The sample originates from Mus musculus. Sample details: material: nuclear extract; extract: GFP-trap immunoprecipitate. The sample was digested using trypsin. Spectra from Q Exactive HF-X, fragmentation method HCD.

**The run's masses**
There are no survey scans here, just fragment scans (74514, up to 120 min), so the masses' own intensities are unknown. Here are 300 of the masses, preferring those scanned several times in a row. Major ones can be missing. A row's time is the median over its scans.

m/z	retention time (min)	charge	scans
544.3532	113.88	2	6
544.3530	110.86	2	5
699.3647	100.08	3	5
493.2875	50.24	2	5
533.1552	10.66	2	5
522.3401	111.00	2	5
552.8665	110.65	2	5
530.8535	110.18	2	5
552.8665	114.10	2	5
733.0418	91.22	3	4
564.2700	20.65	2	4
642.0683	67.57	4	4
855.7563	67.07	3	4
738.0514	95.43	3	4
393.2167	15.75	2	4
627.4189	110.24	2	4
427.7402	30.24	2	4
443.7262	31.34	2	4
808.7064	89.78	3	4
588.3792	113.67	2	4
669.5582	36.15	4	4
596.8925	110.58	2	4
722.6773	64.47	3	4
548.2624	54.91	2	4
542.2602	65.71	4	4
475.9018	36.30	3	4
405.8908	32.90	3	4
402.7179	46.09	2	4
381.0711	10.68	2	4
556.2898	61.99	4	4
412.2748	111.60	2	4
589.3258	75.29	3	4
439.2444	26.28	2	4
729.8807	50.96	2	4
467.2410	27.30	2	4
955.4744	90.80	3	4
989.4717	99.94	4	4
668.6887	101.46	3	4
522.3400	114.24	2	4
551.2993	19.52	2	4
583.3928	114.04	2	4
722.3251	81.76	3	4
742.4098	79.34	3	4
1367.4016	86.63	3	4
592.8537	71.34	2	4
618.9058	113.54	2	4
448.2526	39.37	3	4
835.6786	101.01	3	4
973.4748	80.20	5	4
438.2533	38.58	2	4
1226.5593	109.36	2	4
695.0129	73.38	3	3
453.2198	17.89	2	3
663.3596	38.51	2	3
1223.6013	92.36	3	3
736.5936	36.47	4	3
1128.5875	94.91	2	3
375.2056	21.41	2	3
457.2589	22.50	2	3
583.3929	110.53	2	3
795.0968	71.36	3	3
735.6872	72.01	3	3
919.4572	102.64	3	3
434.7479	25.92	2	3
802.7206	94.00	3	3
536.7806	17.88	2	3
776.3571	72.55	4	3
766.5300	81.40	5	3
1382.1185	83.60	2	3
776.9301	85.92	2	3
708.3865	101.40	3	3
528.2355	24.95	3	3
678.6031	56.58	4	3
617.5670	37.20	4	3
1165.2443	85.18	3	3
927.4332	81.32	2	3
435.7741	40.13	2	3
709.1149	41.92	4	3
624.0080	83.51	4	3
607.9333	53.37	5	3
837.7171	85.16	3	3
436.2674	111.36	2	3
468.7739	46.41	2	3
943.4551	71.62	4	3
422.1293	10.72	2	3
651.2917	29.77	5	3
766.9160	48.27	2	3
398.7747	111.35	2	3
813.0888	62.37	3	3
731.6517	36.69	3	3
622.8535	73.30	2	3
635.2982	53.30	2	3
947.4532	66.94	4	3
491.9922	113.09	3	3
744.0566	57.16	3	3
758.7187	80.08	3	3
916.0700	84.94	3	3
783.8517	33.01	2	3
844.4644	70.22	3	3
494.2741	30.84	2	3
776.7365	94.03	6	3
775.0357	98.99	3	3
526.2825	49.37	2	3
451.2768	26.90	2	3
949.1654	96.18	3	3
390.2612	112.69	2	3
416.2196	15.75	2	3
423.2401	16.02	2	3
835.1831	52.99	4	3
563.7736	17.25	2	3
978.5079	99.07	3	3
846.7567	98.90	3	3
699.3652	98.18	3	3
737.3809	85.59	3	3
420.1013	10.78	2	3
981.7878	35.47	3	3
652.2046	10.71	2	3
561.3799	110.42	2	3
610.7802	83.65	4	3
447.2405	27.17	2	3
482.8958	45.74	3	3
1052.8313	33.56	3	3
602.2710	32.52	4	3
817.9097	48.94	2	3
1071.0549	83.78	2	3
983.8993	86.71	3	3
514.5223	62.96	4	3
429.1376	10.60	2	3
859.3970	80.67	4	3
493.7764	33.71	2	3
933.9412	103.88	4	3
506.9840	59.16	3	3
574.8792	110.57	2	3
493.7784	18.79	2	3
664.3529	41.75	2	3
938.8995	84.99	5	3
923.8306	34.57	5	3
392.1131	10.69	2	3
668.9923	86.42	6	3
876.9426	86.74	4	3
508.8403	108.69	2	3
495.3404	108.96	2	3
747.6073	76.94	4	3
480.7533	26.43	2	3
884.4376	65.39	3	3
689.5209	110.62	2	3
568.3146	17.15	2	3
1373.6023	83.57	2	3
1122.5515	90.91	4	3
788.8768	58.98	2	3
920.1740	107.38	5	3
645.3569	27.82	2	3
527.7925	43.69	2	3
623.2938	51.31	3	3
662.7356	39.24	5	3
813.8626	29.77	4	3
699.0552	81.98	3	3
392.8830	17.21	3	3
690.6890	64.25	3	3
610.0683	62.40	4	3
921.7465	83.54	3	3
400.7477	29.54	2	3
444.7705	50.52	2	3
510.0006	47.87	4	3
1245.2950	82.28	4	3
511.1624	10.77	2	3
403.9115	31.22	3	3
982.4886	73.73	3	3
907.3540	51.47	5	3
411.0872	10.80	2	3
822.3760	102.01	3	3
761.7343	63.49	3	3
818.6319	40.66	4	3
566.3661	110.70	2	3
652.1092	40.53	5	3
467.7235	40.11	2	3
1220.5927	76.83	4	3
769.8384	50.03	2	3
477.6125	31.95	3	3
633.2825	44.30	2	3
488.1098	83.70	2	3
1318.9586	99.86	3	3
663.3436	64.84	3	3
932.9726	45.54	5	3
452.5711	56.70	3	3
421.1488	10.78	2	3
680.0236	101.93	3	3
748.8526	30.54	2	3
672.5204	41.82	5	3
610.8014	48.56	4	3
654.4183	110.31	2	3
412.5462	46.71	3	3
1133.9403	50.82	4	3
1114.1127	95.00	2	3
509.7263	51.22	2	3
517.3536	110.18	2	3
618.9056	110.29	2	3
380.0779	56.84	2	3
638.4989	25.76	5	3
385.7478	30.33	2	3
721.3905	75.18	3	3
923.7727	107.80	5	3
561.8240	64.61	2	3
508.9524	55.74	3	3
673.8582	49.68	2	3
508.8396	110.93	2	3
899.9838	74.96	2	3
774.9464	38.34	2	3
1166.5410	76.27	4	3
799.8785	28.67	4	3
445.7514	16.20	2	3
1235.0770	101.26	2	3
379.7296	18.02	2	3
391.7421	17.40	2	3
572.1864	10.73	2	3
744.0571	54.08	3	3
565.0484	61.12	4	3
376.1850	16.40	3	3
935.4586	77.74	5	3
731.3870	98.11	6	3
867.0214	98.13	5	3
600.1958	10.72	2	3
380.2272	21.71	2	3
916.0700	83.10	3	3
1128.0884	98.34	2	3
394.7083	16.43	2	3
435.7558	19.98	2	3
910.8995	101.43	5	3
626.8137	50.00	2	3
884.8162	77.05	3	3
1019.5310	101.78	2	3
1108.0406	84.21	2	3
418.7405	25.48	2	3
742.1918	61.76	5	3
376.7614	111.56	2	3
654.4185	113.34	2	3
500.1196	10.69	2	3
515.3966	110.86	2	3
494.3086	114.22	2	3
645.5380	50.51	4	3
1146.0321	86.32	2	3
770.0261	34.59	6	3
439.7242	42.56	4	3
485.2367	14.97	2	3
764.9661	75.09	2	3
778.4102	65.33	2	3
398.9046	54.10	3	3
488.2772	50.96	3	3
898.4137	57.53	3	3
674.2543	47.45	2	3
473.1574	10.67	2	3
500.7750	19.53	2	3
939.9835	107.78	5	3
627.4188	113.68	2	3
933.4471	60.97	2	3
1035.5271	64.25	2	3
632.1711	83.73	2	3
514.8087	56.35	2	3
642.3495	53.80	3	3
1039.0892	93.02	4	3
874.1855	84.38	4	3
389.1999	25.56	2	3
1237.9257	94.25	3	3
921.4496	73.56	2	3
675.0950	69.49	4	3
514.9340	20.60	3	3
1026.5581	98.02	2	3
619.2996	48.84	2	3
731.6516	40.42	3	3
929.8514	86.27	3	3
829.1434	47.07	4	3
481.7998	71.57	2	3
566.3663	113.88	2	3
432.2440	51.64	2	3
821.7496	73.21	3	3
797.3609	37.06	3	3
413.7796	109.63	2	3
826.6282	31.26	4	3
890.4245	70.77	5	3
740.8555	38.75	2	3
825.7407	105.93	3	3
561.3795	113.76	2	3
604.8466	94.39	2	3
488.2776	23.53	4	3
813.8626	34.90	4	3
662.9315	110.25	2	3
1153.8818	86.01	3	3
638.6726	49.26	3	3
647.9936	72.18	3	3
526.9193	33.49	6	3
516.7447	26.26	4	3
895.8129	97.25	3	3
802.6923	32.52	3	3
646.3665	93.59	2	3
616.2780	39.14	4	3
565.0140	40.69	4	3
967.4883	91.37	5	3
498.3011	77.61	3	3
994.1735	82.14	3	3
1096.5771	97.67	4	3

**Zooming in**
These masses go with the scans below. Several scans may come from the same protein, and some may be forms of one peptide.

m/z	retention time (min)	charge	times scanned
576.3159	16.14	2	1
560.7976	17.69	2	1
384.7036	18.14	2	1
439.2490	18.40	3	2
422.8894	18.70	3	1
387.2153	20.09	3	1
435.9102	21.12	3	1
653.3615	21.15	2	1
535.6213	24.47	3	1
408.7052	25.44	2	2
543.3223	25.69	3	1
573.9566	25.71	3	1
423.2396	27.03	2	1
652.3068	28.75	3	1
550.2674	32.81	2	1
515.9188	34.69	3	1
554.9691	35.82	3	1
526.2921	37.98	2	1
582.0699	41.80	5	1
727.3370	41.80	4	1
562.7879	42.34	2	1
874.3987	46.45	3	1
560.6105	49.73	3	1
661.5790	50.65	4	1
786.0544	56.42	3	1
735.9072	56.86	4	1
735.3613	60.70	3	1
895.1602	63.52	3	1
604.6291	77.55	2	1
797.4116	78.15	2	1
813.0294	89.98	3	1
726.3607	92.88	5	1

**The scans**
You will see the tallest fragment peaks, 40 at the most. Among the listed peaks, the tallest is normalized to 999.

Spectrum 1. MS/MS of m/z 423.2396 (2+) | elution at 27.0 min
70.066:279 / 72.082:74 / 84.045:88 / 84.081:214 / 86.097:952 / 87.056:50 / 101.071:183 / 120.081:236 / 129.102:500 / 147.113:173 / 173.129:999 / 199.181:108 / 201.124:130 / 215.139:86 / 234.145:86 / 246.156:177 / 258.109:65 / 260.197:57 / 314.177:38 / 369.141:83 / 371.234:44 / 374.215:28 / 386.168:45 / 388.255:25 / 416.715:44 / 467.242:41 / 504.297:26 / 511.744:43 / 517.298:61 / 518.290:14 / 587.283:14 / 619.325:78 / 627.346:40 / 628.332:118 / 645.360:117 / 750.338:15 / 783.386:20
What each peak is:
147.113: y1+
260.197: y2+
388.255: y3+
517.298: y4+
645.360: y5+
201.124: b2+
129.102: y1-H2O+
627.346: y5-H2O+
628.332: y5-NH3+
314.177: y5-H2O++
173.129: a2+
258.109: int QE
386.168: int QEQ
84.045: imm E-H2O
84.081: imm K-NH3
86.097: imm L/I
101.071: imm Q
Likeliest peptide: SLQEQLK (99%)
From: Protein MCM10 homolog (Mcm10, Q0VBD2)

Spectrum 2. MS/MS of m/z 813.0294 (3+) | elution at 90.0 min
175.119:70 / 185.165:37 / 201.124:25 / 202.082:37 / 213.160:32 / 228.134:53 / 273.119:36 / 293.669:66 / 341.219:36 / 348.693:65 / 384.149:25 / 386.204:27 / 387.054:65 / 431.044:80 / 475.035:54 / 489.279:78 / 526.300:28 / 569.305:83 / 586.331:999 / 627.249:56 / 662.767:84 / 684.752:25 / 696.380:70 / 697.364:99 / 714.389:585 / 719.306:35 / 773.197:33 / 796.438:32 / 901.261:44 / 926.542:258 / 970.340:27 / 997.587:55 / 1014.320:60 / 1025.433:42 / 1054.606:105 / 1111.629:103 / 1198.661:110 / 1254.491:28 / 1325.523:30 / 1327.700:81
What each peak is: no ion series assigned
Likeliest peptide: no peptide assigned

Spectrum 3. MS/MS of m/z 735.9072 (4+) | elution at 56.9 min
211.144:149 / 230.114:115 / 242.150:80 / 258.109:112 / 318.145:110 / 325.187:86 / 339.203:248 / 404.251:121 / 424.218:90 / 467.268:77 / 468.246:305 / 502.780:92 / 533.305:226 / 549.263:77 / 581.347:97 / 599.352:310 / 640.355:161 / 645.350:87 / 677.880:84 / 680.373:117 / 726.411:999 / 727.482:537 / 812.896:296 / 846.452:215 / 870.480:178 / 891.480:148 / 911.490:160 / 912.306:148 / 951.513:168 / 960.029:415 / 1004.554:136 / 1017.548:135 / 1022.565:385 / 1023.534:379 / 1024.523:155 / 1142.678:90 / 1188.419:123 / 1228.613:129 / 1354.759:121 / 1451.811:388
What each peak is:
404.251: y3+
1142.678: y10+
1354.759: y12+
677.880: y12++
1451.811: y13+
726.411: y13++
960.029: y17++
640.355: y17+++
230.114: b3+
599.352: b6+
1022.565: b11+
846.452: y15-NH3++
325.187: b4-H2O+
581.347: b6-H2O+
1004.554: b11-H2O+
502.780: b11-H2O++
211.144: int PL
242.150: int LQ
258.109: int QE
339.203: int PLQ
424.218: int PPGTA
468.246: int PLQE
Likeliest peptide: AASIKQPPGTAPLQEPPDSSLQPLLKEK (90%)
From: Protein MCM10 homolog (Mcm10, Q0VBD2)
Likely also present: HWDQDDDFEFTGSHLTVR (3+, m/z 735.66): y8+ 870.480, b7+ 912.306, y9+ 1017.548, b9+ 1188.419

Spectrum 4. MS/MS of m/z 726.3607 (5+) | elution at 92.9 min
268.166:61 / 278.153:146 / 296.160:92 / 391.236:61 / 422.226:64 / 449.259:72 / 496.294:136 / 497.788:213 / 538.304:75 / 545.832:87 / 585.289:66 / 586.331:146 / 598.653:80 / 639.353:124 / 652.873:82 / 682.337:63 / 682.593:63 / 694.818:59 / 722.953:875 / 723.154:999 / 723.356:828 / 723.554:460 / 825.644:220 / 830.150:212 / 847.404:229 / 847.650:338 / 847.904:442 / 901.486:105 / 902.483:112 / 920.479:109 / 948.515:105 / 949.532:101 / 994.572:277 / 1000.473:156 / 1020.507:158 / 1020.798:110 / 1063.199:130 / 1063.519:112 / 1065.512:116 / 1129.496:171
What each peak is: no ion series assigned
Likeliest peptide: unidentified

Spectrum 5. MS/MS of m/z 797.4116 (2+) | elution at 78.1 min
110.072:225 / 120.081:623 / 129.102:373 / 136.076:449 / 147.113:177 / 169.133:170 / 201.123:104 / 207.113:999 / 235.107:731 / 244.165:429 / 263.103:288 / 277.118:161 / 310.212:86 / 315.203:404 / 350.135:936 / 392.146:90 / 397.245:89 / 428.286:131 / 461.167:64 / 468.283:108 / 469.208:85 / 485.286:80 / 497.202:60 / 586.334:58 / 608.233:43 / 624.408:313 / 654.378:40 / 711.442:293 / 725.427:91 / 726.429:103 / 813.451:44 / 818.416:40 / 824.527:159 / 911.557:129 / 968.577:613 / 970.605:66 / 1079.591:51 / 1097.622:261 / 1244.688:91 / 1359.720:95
What each peak is:
147.113: y1+
244.165: y2+
315.203: y3+
428.286: y4+
624.408: y6+
711.442: y7+
824.527: y8+
911.557: y9+
968.577: y10+
1097.622: y11+
1244.688: y12+
1359.720: y13+
235.107: b2+
350.135: b3+
497.202: b4+
129.102: y1-H2O+
608.233: b5-H2O+
207.113: a2+
469.208: a4+
201.123: int SL
263.103: int FD
277.118: int FE
310.212: int PVI
392.146: int DFE
397.245: int LSPV
120.081: imm F
Likeliest peptide: SFDFEGSLSPVIAPK (99%)
From: Anaphase-promoting complex subunit 1 (Anapc1, P53995)

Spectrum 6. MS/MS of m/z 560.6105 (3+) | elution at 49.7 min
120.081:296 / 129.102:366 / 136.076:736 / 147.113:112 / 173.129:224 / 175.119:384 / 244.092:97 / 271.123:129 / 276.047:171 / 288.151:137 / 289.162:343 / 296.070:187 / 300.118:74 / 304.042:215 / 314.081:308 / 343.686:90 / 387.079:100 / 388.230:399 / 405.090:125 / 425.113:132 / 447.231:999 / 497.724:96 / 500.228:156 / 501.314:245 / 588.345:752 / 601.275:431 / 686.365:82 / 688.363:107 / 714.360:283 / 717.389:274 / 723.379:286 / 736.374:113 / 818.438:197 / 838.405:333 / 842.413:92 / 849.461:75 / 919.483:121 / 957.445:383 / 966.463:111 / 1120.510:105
What each peak is:
175.119: y1+
447.231: y4+
723.379: y6+
838.405: y7+
966.463: y8+
288.151: b2+
500.228: b4+
601.275: b5+
714.360: b6+
842.413: b7+
957.445: b8+
1120.510: b9+
271.123: b2-NH3+
686.365: a6+
244.092: int QD
136.076: imm Y
Likeliest peptide: MRPDTLQDYIGQSR (99%)
From: ATPase WRNIP1 (Wrnip1, Q91XU0)

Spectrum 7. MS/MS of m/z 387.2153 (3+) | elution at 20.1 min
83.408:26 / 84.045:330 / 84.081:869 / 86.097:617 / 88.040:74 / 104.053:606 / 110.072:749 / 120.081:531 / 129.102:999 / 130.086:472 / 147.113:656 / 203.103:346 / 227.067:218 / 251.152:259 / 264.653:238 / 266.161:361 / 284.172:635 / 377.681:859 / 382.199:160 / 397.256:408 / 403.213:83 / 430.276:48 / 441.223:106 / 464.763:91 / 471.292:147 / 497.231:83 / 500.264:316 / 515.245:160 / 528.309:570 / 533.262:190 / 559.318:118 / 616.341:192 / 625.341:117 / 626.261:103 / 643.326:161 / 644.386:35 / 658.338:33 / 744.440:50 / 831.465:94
What each peak is:
147.113: y1+
471.292: y4+
528.309: y5+
533.262: b5+
129.102: y1-H2O+
130.086: y1-NH3+
515.245: b5-H2O+
84.045: imm E-H2O
84.081: imm K-NH3
Likeliest peptide: KESTSVGPQVK (90%)
From: Zinc finger CCCH domain-containing protein 18 (Zc3h18, Q0P678)

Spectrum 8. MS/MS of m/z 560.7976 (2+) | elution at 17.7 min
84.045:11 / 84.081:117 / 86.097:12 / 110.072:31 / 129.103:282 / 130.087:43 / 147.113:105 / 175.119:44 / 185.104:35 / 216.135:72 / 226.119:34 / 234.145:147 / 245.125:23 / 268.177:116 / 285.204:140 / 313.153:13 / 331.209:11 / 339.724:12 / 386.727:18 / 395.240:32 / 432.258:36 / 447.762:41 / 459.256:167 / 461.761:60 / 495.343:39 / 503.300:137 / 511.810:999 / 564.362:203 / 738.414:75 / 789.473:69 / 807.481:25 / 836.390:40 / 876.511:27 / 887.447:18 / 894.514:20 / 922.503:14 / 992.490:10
What each peak is:
147.113: y1+
234.145: y2+
459.256: y4+
836.390: y7+
992.490: y8+
285.204: b2+
495.343: b4+
887.447: b7+
129.103: y1-H2O+
130.087: y1-NH3+
216.135: y2-H2O+
738.414: y7-H3PO4+
894.514: y8-H3PO4+
447.762: y8-H3PO4++
268.177: b2-NH3+
564.362: b5-H3PO4+
331.209: b6-H3PO4++
789.473: b7-H3PO4+
395.240: b7-H3PO4++
876.511: b8-H3PO4+
511.810: p-H3PO4++
226.119: int PQ
313.153: int PQS
84.045: imm Q-NH3
84.081: imm K-NH3
86.097: imm L/I
Likeliest peptide: KRPLS(ph)PQSK (99%)
From: Zinc finger CCCH domain-containing protein 18 (Zc3h18, Q0P678)

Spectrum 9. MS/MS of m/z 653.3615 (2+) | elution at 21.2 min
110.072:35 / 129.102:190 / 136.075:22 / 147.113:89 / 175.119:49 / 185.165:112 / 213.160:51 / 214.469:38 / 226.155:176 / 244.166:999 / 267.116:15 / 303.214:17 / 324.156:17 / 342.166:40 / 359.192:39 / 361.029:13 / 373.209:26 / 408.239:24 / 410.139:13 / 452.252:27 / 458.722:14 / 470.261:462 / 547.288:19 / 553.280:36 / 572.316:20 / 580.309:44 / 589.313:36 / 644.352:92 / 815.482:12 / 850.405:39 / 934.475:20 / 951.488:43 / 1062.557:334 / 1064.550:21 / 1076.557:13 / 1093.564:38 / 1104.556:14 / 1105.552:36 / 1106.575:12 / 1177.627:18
What each peak is:
147.113: y1+
244.166: y2+
815.482: y7+
408.239: y7++
1093.564: y9+
547.288: y9++
213.160: b2+
1062.557: b9+
580.309: b10++
129.102: y1-H2O+
226.155: y2-H2O+
185.165: a2+
644.352: p-H2O++
136.075: imm Y
Likeliest peptide: LVYDRETGKPK (99%)
From: Cleavage stimulation factor subunit 2 tau variant (Cstf2t, Q8C7E9) (or a close relative)

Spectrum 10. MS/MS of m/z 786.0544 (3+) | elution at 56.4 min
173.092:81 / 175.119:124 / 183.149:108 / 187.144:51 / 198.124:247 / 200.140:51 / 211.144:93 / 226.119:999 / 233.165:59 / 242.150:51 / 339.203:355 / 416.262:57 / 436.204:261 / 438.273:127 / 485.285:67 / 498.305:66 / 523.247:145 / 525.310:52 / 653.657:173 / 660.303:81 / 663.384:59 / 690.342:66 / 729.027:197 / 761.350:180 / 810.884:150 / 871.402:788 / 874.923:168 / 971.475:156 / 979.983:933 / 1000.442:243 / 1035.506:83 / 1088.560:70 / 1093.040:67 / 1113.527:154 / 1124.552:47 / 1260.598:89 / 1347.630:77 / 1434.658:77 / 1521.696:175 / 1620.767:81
What each peak is:
175.119: y1+
523.247: y5+
660.303: y6+
871.402: y8+
436.204: y8++
1000.442: y9+
1113.527: y10+
1260.598: y11+
1347.630: y12+
1434.658: y13+
1521.696: y14+
761.350: y14++
1620.767: y15+
810.884: y15++
874.923: y16++
979.983: y18++
971.475: y18-NH3++
1035.506: y19-NH3++
242.150: a3+
183.149: int PL-CO
198.124: int QP-CO
211.144: int PL
226.119: int QP
339.203: int QPL
438.273: int PLQV
Likeliest peptide: TPAQPLQVSSSFLEPNHSSSSR (98%)
From: Protein MCM10 homolog (Mcm10, Q0VBD2)

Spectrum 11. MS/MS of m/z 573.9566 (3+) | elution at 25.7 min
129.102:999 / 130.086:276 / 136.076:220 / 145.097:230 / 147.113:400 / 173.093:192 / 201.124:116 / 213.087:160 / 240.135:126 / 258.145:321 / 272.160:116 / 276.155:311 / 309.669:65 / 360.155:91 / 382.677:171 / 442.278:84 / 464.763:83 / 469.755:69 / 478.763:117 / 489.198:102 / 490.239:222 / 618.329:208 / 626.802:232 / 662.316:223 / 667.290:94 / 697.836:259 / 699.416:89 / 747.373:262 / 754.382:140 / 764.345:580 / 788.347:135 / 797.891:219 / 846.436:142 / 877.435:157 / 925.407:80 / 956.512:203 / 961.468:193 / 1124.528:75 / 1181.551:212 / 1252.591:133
What each peak is:
147.113: y1+
276.155: y2+
667.290: y5+
764.345: y6+
382.677: y6++
173.093: b2+
442.278: b4+
699.416: b6+
956.512: b8+
478.763: b8++
129.102: y1-H2O+
130.086: y1-NH3+
258.145: y2-H2O+
469.755: b8-H2O++
145.097: a2+
360.155: int PDF
489.198: int EPDF
Likeliest peptide: ATIRKEQEPDFEEK (99%)
From: Zinc finger CCCH domain-containing protein 18 (Zc3h18, Q0P678)

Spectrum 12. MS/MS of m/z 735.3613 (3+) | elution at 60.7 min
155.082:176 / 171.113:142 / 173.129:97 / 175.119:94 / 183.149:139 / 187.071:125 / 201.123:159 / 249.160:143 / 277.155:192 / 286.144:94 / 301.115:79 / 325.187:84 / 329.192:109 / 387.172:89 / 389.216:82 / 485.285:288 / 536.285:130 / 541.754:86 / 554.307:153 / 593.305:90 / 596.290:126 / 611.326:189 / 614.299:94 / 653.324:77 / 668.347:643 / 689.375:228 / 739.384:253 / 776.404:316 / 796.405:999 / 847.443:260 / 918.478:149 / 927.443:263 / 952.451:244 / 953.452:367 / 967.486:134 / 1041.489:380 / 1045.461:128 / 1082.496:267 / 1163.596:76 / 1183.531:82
What each peak is:
175.119: y1+
329.192: y3+
554.307: y5+
611.326: y6+
668.347: y7+
739.384: y8+
796.405: y9+
927.443: y10+
1041.489: y11+
155.082: b2+
387.172: b4+
614.299: b7+
953.452: b11+
1163.596: b13+
596.290: b7-H2O+
171.113: int GI
325.187: int PIN
Likeliest peptide: GPMTGGIQGPGPINMGAGGPQGPR (99%)
From: Cleavage stimulation factor subunit 2 tau variant (Cstf2t, Q8C7E9)

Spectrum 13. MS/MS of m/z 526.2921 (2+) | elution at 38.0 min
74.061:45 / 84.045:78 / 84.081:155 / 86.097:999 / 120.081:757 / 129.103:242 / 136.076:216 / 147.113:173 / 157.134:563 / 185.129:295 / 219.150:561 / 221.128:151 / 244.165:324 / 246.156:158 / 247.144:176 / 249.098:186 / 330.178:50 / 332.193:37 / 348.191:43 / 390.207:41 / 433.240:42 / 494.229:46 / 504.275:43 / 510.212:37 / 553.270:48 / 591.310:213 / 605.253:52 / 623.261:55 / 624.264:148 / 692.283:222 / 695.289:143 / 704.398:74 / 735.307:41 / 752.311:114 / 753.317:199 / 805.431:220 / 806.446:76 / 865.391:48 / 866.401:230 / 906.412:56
What each peak is:
147.113: y1+
332.193: y3+
433.240: y4+
504.275: y5+
591.310: y6+
704.398: y7+
805.431: y8+
247.144: b2+
348.191: b3+
129.103: y1-H2O+
330.178: b3-H2O+
219.150: a2+
74.061: imm T
84.081: imm K-NH3
86.097: imm L/I
120.081: imm F
Likeliest peptide: FVTLSATNAK (99%)
From: ATPase WRNIP1 (Wrnip1, Q91XU0)

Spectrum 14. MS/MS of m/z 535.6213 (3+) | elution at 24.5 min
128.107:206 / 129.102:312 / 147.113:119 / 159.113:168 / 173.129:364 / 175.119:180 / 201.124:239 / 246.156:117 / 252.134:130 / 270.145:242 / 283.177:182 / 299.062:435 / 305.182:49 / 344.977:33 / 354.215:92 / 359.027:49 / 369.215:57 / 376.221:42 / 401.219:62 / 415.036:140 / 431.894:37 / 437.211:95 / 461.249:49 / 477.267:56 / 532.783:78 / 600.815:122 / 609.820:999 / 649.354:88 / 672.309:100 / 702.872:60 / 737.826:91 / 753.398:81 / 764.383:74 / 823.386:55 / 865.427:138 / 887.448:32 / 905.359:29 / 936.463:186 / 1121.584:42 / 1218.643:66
What each peak is:
147.113: y1+
305.182: y3+
376.221: y4+
477.267: y5+
649.354: y7+
764.383: y8+
865.427: y9+
936.463: y10+
532.783: y11++
1121.584: y12+
1218.643: y13+
609.820: y13++
702.872: y15++
753.398: y16++
201.124: b2+
129.102: y1-H2O+
600.815: y13-H2O++
270.145: b3-H2O+
369.215: b4-H2O+
173.129: a2+
283.177: int PGK
354.215: int PGKA
Likeliest peptide: VTSVPGKATDTATAGTK (99%)
From: Zinc finger CCCH domain-containing protein 18 (Zc3h18, Q0P678)

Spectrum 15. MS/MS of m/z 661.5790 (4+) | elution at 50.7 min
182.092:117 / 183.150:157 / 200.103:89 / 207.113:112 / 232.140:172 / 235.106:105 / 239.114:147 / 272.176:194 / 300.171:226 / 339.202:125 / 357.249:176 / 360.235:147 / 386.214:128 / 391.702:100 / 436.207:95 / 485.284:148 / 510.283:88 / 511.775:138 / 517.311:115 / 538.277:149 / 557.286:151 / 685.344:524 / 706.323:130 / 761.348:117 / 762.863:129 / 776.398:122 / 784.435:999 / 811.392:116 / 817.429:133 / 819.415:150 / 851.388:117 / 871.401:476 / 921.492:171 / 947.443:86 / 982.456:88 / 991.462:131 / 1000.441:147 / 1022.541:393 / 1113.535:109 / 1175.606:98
Relative to scan 10, this peptide measures about 287.15 Da heavier. Recurring here: scan 10's y8+, y9+, y10+ and y14++.
What each peak is:
871.401: y8+
1000.441: y9+
1113.535: y10+
761.348: y14++
557.286: b5+
685.344: b6+
391.702: b7++
339.202: int QPL
Likeliest peptide: MRTPAQPLQVSSSFLEPNHSSSSR (90%)
From: Protein MCM10 homolog (Mcm10, Q0VBD2)

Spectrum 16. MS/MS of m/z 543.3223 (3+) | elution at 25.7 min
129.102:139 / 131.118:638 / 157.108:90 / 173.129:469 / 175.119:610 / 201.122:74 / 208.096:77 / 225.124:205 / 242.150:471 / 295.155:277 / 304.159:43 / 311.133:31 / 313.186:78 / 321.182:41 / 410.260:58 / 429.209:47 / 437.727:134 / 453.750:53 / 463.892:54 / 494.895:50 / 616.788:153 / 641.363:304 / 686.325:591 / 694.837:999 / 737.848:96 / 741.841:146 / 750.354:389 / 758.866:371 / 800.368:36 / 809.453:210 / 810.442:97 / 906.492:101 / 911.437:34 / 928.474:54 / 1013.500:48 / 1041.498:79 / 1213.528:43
What each peak is:
641.363: y6+
321.182: y6++
809.453: y8+
906.492: y9+
453.750: y9++
201.122: b2+
410.260: b8++
129.102: y1-H2O+
173.129: a2+
Likeliest peptide: SIKKPAPPPAPPQATK (90%)
From: Zinc finger CCCH domain-containing protein 18 (Zc3h18, Q0P678)

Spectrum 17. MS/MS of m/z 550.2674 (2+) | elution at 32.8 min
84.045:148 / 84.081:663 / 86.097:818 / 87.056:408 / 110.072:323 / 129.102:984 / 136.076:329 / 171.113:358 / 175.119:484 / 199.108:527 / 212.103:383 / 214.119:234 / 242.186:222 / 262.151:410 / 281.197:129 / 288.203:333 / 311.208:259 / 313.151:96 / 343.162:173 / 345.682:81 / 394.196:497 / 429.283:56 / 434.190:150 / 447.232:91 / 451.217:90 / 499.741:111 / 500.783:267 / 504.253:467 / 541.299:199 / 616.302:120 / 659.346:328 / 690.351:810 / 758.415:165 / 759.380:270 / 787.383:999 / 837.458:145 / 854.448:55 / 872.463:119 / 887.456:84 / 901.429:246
What each peak is:
175.119: y1+
447.232: y4+
504.253: y5+
787.383: y7+
394.196: y7++
901.429: y8+
451.217: y8++
499.741: y9++
199.108: b2+
313.151: b3+
171.113: a2+
87.056: imm N
Likeliest peptide: TPNPWGTGNR (99%)
From: Transcription factor AP-2, gamma (Tfap2c, A2APA8)

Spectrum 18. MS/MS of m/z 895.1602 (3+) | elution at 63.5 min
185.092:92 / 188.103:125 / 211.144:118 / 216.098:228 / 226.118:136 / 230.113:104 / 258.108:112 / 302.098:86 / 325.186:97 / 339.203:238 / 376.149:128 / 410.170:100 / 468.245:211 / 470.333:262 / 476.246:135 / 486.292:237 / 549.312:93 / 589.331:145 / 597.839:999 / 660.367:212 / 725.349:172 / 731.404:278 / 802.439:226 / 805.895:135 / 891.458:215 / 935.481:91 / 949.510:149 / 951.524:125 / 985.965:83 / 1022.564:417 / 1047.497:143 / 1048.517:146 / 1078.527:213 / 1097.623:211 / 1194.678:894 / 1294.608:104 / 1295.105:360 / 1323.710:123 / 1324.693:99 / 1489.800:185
Relative to scan 3, the neutral mass is about 257.14 Da lighter. Recurring here: that scan's b3+ and b11+. Shifted by that mass, divided by the ion's charge: scan 3's y12+ to 1097.623 (y10+ here), y12++ to 549.312 (y10++ here), y13+ to 1194.678 (y11+ here), y13++ to 597.839 (y11++ here).
What each peak is:
470.333: y4+
1097.623: y10+
549.312: y10++
1194.678: y11+
597.839: y11++
1323.710: y12+
230.113: b3+
951.524: b10+
1022.564: b11+
1489.800: b15+
589.331: y11-NH3++
325.186: b4-H2O+
891.458: b18-NH3++
211.144: int PL
226.118: int QP
258.108: int QE
339.203: int PLQ
468.245: int PLQE
Likeliest peptide: AASIKQPPGTAPLQEPPDSSLQPLLK (90%)
From: Protein MCM10 homolog (Mcm10, Q0VBD2)

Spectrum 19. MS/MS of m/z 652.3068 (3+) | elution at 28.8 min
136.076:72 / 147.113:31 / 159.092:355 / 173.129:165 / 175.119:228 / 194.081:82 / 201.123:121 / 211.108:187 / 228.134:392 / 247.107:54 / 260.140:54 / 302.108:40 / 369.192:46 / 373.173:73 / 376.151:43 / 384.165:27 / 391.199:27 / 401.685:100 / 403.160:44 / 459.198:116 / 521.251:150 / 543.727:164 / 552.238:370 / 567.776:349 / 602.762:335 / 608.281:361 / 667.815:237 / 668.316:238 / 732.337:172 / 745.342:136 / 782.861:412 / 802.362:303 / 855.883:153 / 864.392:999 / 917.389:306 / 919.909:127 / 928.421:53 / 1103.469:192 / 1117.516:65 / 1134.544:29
What each peak is:
175.119: y1+
369.192: y5++
1134.544: y8+
567.776: y8++
667.815: y10++
732.337: y11++
782.861: y12++
864.392: y13++
928.421: y14++
228.134: b2+
391.199: b3+
1117.516: y8-NH3+
855.883: y13-NH3++
919.909: y14-NH3++
211.108: b2-NH3+
136.076: imm Y
668.316: y10++ isotope
Likeliest peptide: VQYTEAEPYHNYRER (99%)
From: Zinc finger CCCH domain-containing protein 18 (Zc3h18, Q0P678)

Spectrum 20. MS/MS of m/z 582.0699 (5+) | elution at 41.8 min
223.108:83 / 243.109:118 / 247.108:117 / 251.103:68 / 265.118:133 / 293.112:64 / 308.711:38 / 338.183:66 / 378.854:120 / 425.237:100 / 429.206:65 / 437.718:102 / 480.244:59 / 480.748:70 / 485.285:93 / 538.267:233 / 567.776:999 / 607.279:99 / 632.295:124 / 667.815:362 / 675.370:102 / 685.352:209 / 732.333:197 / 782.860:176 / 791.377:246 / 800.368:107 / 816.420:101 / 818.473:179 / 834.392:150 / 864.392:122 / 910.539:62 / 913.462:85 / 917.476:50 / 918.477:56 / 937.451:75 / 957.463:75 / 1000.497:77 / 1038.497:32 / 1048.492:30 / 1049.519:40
Relative to scan 19, the neutral mass is about 951.41 Da heavier. Shared peaks include that scan's y8++, y10++, y11++, y12++ and y13++.
What each peak is:
437.718: y6++
567.776: y8++
378.854: y8+++
632.295: y9++
667.815: y10++
732.333: y11++
782.860: y12++
864.392: y13++
791.377: y18+++
834.392: y19+++
243.109: b3+
429.206: y6-NH3++
247.108: int YT-H2O
265.118: int YT
293.112: int YE
Likeliest peptide: GGQYENFRVQYTEAEPYHNYRER (90%)
From: Zinc finger CCCH domain-containing protein 18 (Zc3h18, Q0P678)

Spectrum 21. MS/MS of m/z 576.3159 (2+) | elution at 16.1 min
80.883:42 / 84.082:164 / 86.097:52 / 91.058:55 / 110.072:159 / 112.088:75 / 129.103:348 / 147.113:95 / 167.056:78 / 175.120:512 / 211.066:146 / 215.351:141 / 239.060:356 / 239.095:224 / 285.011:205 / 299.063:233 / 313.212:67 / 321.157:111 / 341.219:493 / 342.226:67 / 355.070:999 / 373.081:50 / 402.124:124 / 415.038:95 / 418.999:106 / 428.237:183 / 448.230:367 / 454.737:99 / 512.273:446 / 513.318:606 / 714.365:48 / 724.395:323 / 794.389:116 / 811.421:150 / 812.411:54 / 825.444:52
What each peak is:
147.113: y1+
341.219: y3+
724.395: y7+
313.212: b2+
428.237: b3+
811.421: b7+
454.737: b8++
129.103: y1-H2O+
794.389: b7-NH3+
84.082: imm K-NH3
112.088: imm R-NH3
Likeliest peptide: RRDPSAQPPK (65%)
From: Zinc finger CCCH domain-containing protein 18 (Zc3h18, Q0P678), if the peptide is right

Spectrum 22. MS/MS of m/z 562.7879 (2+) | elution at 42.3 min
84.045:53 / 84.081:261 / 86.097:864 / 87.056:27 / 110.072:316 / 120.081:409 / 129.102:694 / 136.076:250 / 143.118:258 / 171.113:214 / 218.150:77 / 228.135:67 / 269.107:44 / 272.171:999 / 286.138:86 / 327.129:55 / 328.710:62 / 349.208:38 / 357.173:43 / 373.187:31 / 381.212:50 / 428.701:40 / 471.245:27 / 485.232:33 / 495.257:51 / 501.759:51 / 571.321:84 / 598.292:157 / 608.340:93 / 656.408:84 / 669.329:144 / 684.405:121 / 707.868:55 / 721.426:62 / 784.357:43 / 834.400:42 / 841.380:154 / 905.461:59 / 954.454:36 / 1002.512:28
What each peak is:
272.171: y2+
598.292: y5+
669.329: y6+
784.357: y7+
841.380: y8+
954.454: y9+
171.113: b2+
143.118: a2+
286.138: int LGD
327.129: int PND
357.173: int LGDA
86.097: imm L/I
87.056: imm N
Likeliest peptide: GLLGDAPNDPR (99%)
From: Cleavage stimulation factor subunit 2 tau variant (Cstf2t, Q8C7E9) (or a close relative)

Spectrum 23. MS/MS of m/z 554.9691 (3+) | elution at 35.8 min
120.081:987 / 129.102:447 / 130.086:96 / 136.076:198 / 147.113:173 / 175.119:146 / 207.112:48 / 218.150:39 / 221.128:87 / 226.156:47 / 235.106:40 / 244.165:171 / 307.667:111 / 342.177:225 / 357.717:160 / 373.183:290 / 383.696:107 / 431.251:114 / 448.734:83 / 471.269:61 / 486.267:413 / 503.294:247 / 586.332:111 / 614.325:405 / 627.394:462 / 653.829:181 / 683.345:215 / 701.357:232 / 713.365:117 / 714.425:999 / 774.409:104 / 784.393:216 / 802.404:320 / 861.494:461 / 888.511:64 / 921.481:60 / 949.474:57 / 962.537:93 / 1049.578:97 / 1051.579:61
What each peak is:
147.113: y1+
244.165: y2+
627.394: y6+
714.425: y7+
357.717: y7++
861.494: y8+
431.251: y8++
962.537: y9+
1049.578: y10+
373.183: b3+
486.267: b4+
614.325: b5+
307.667: b5++
701.357: b6+
802.404: b7+
949.474: b8+
653.829: b12++
129.102: y1-H2O+
130.086: y1-NH3+
226.156: y2-H2O+
683.345: b6-H2O+
342.177: b6-H2O++
784.393: b7-H2O+
586.332: a5+
774.409: a7+
921.481: a8+
207.112: int FS-CO
235.106: int FS
120.081: imm F
Likeliest peptide: RTDLQSTFSGGRIPK (99%)
From: Protein MCM10 homolog (Mcm10, Q0VBD2)

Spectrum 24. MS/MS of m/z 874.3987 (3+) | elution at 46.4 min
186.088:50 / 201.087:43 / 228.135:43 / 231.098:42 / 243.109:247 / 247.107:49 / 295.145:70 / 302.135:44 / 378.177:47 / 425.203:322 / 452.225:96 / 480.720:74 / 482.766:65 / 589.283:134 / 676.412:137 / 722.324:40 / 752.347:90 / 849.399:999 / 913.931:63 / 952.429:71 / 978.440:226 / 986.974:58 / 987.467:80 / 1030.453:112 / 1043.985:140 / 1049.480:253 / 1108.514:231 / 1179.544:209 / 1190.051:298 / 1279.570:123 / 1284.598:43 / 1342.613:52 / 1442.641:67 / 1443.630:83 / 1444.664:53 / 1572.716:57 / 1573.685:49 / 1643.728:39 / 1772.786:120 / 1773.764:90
Compared with scan 20, this peptide measures about 285.14 Da lighter. Recurring here: that scan's b3+. Shifted by that mass, divided by the ion's charge: scan 20's y6++ to 295.145 (y4++ here), y8++ to 425.203 (y6++ here).
What each peak is:
452.225: y3+
589.283: y4+
295.145: y4++
752.347: y5+
849.399: y6+
425.203: y6++
978.440: y7+
1049.480: y8+
1279.570: y10+
1442.641: y11+
986.974: y15++
1043.985: y16++
1108.514: y17++
1190.051: y18++
243.109: b3+
952.429: b8+
1179.544: b10+
1342.613: b11+
1572.716: b13+
1643.728: b14+
1772.786: b15+
480.720: y7-H2O++
186.088: int GQ
201.087: int EA
228.135: int VQ
231.098: int TE
302.135: int TEA
987.467: y15++ isotope
Likeliest peptide: GGQYENFRVQYTEAEPYHNYR (99%)
From: Zinc finger CCCH domain-containing protein 18 (Zc3h18, Q0P678)

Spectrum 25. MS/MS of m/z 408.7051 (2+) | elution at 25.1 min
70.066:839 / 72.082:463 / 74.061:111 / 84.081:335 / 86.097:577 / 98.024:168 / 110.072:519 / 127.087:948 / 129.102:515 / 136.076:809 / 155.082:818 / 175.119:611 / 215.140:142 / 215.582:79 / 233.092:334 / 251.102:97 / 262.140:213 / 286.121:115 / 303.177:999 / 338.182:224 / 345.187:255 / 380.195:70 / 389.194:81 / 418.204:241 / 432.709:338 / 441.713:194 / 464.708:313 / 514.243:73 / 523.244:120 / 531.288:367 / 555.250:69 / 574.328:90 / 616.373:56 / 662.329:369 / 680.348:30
What each peak is:
175.119: y1+
303.177: y2+
418.204: y3+
531.288: y4+
662.329: y5+
380.195: y6++
155.082: b2+
286.121: b3+
127.087: a2+
70.066: imm P
86.097: imm L/I
Likeliest peptide: GPMLDQR (50%) / GPMIDQR (50%)
The I/L forms fit the peaks equally well.
From: Cleavage stimulation factor subunit 2 tau variant (Cstf2t, Q8C7E9) (or a close relative)

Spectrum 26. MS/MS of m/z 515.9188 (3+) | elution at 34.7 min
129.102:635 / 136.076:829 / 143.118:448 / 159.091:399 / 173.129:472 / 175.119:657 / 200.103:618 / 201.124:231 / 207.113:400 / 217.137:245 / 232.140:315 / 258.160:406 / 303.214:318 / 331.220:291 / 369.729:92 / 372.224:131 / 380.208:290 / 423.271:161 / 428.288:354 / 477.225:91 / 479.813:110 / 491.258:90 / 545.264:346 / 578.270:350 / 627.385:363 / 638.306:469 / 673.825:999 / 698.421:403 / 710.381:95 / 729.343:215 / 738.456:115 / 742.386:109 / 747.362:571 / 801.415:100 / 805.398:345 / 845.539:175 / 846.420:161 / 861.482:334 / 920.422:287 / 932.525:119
What each peak is:
175.119: y1+
331.220: y2+
380.208: y6++
545.264: y9++
638.306: y10++
673.825: y11++
200.103: b2+
742.386: y6-NH3+
729.343: y12-NH3++
159.091: imm W
Likeliest peptide: AQAWSQDIAEDRR (99%)
From: Cullin-7 (Cul7, Q8VE73)
Likely also present: VAYAAQPALK (2+, m/z 516.30): y4+ 428.288, y6+ 627.385, y7+ 698.421, y8+ 861.482

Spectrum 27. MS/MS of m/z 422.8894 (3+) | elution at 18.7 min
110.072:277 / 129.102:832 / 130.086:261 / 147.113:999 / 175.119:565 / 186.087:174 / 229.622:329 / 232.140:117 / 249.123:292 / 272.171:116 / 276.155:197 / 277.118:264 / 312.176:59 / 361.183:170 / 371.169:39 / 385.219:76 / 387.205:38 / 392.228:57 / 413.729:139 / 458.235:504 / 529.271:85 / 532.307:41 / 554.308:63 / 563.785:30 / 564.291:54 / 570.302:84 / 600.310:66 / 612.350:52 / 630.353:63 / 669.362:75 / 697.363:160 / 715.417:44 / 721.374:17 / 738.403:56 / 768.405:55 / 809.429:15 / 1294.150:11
What each peak is:
175.119: y1+
361.183: y3+
458.235: y4+
229.622: y4++
529.271: y5+
600.310: y6+
697.363: y7+
768.405: y8+
186.087: b2+
371.169: b4+
570.302: b6+
809.429: b9+
721.374: b8-NH3+
385.219: int NAKA
Likeliest peptide: GQNAKAPAAPADR (99%)
From: Zinc finger CCCH domain-containing protein 18 (Zc3h18, Q0P678)

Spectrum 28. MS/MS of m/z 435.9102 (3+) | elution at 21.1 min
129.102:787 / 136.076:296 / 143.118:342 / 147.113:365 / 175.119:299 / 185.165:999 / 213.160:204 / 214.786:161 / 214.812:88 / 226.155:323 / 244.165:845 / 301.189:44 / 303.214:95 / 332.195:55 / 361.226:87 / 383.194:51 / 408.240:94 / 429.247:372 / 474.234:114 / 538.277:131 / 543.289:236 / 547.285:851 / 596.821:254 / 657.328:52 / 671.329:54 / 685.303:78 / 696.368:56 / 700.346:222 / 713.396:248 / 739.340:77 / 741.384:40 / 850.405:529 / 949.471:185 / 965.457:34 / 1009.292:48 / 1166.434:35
Same neutral mass as scan 9, in a different charge state and at about the same time. Shared peaks include scan 9's b2+, y1+, y2+, y7++ and y9++.
What each peak is:
147.113: y1+
244.165: y2+
408.240: y7++
547.285: y9++
596.821: y10++
213.160: b2+
129.102: y1-H2O+
226.155: y2-H2O+
538.277: y9-H2O++
185.165: a2+
136.076: imm Y
Likeliest peptide: LVYDRETGKPK (99%)
From: Cleavage stimulation factor subunit 2 tau variant (Cstf2t, Q8C7E9) (or a close relative)
Likely also present: GTGLNPNAK (2+, m/z 436.24): y3+ 332.195, y4+ 429.247, y5+ 543.289, y7+ 713.396

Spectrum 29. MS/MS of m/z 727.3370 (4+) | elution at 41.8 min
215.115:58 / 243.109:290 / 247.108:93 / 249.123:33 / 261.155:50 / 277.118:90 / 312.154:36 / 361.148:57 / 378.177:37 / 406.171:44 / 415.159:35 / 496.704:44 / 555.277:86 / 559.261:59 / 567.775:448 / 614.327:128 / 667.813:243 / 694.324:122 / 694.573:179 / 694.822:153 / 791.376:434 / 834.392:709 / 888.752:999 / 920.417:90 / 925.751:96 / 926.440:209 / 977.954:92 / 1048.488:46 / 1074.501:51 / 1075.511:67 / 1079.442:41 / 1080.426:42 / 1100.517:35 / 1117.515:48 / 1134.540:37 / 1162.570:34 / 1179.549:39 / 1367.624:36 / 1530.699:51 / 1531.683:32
Same neutral mass as scan 20, at another charge and at about the same time. Shared peaks include scan 20's b3+, y8++, y10++, y18+++ and y19+++.
What each peak is:
1134.540: y8+
567.775: y8++
667.813: y10++
977.954: y15++
791.376: y18+++
834.392: y19+++
888.752: y20+++
243.109: b3+
406.171: b4+
1179.549: b10+
1117.515: y8-NH3+
559.261: y8-NH3++
215.115: a3+
378.177: a4+
Likeliest peptide: GGQYENFRVQYTEAEPYHNYRER (90%)
From: Zinc finger CCCH domain-containing protein 18 (Zc3h18, Q0P678)

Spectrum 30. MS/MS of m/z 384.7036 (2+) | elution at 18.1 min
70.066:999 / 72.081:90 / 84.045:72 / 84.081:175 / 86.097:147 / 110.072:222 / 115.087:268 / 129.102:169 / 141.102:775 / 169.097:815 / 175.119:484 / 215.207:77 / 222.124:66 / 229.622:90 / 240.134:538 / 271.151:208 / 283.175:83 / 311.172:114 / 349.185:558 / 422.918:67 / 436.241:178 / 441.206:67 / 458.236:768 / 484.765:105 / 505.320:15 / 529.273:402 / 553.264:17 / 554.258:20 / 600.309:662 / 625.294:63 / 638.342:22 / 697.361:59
Compared with scan 27, the neutral mass is about 498.25 Da lighter. The peaks in common include that scan's y1+, y4+, y4++, y5+, y6+ and y7+. Moved by the same mass: that scan's b9+ to 311.172 (b4+ here).
What each peak is:
175.119: y1+
458.236: y4+
229.622: y4++
529.273: y5+
600.309: y6+
697.361: y7+
349.185: y7++
169.097: b2+
240.134: b3+
311.172: b4+
441.206: y4-NH3+
222.124: b3-H2O+
141.102: a2+
283.175: a4+
70.066: imm P
Likeliest peptide: APAAPADR (99%)
From: Zinc finger CCCH domain-containing protein 18 (Zc3h18, Q0P678)

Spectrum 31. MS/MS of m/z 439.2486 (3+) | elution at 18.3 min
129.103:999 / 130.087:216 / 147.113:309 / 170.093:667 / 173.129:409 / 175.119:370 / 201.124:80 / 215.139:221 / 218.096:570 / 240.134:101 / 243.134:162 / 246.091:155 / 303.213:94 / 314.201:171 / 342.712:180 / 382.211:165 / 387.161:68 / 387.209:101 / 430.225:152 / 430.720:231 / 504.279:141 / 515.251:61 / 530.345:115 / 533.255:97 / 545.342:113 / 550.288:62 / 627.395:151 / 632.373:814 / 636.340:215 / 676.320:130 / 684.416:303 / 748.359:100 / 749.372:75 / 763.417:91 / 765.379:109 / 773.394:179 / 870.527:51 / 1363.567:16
Against scan 7, the neutral mass is about 156.10 Da heavier. Recurring here: that scan's b5+. Moved by the same mass: scan 7's y1+ to 303.213 (y2+ here), y4+ to 627.395 (y5+ here), y5+ to 684.416 (y6+ here).
What each peak is:
175.119: y1+
303.213: y2+
530.345: y4+
627.395: y5+
314.201: y5++
684.416: y6+
342.712: y6++
870.527: y8+
533.255: b5+
240.134: b2-H2O+
515.251: b5-H2O+
382.211: int VGPQ
Likeliest peptide: KESTSVGPQVKR (99%)
From: Zinc finger CCCH domain-containing protein 18 (Zc3h18, Q0P678)

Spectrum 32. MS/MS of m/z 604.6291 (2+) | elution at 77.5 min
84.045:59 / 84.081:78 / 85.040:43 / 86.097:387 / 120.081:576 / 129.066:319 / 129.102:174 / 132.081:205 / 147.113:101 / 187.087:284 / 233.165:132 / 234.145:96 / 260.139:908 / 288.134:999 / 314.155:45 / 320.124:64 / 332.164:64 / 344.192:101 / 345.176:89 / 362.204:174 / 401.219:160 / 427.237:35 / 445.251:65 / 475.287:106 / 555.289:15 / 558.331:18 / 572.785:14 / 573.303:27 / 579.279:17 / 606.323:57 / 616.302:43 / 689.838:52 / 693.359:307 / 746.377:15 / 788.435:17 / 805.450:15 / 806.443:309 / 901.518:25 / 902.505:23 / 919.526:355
What each peak is: no ion series assigned
Likeliest peptide: no reliable match
Seems to contain ions of: TWLLSMIQSK (2+, m/z 603.83): y1+ 147.113, y2+ 234.145, b2+ 288.134, y3+ 362.204, b3+ 401.219, y4+ 475.287, y6+ 693.359, y7+ 806.443, y8+ 919.526

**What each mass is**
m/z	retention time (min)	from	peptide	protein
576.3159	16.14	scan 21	RRDPSAQPPK (uncertain)	Zc3h18, if the peptide is right
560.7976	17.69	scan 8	KRPLS(ph)PQSK	Zc3h18
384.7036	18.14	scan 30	APAAPADR	Zc3h18
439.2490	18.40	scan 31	KESTSVGPQVKR	Zc3h18
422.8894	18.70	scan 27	GQNAKAPAAPADR	Zc3h18
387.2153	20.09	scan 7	KESTSVGPQVK	Zc3h18
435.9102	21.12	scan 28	LVYDRETGKPK	Cstf2t (or a close relative)
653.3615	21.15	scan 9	LVYDRETGKPK	Cstf2t (or a close relative)
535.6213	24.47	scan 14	VTSVPGKATDTATAGTK	Zc3h18
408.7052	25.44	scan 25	GPMLDQR (I or L uncertain)	Cstf2t (or a close relative)
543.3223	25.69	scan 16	SIKKPAPPPAPPQATK	Zc3h18
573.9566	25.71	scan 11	ATIRKEQEPDFEEK	Zc3h18
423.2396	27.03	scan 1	SLQEQLK	Mcm10
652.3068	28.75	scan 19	VQYTEAEPYHNYRER	Zc3h18
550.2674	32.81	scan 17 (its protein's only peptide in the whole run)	TPNPWGTGNR	Tfap2c (rests on one peptide)
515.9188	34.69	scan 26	AQAWSQDIAEDRR	Cul7
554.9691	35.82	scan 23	RTDLQSTFSGGRIPK	Mcm10
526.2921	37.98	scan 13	FVTLSATNAK	Wrnip1
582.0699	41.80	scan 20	GGQYENFRVQYTEAEPYHNYRER	Zc3h18
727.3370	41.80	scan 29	GGQYENFRVQYTEAEPYHNYRER	Zc3h18
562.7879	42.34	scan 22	GLLGDAPNDPR	Cstf2t (or a close relative)
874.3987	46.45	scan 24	GGQYENFRVQYTEAEPYHNYR	Zc3h18
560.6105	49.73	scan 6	MRPDTLQDYIGQSR	Wrnip1
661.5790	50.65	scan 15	MRTPAQPLQVSSSFLEPNHSSSSR	Mcm10
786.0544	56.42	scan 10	TPAQPLQVSSSFLEPNHSSSSR	Mcm10
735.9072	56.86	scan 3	AASIKQPPGTAPLQEPPDSSLQPLLKEK	Mcm10
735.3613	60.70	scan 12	GPMTGGIQGPGPINMGAGGPQGPR	Cstf2t
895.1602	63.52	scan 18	AASIKQPPGTAPLQEPPDSSLQPLLK	Mcm10
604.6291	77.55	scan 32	unassigned	-
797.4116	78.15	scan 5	SFDFEGSLSPVIAPK	Anapc1
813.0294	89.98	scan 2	unassigned	-
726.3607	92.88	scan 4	unassigned	-

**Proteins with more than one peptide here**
- Scans 1, 3, 10, 15, 18 and 23: 6 peptides of Protein MCM10 homolog (Mcm10, Q0VBD2). These scans cover residues 125-159, 199-222 and 443-457 of its 885 residues.
- Scans 6 and 13: 2 peptides of ATPase WRNIP1 (Wrnip1, Q91XU0). These scans cover residues 226-239 and 287-296 of its 660 residues.
- Scans 7, 8, 11, 14, 16, 19, 20, 24, 27, 29, 30 and 31: 11 peptides of Zinc finger CCCH domain-containing protein 18 (Zc3h18, Q0P678). These scans cover residues 311-324, 378-400, 496-507, 632-647, 871-892 and 897-913 of its 948 residues. Scan 21 may belong here too.
- Scans 9, 12, 22, 25 and 28: 4 peptides of Cleavage stimulation factor subunit 2 tau variant (Cstf2t, Q8C7E9). These scans cover residues 47-57, 339-349, 407-413 and 473-496 of its 632 residues. 3 of the peptides could also come from a close relative.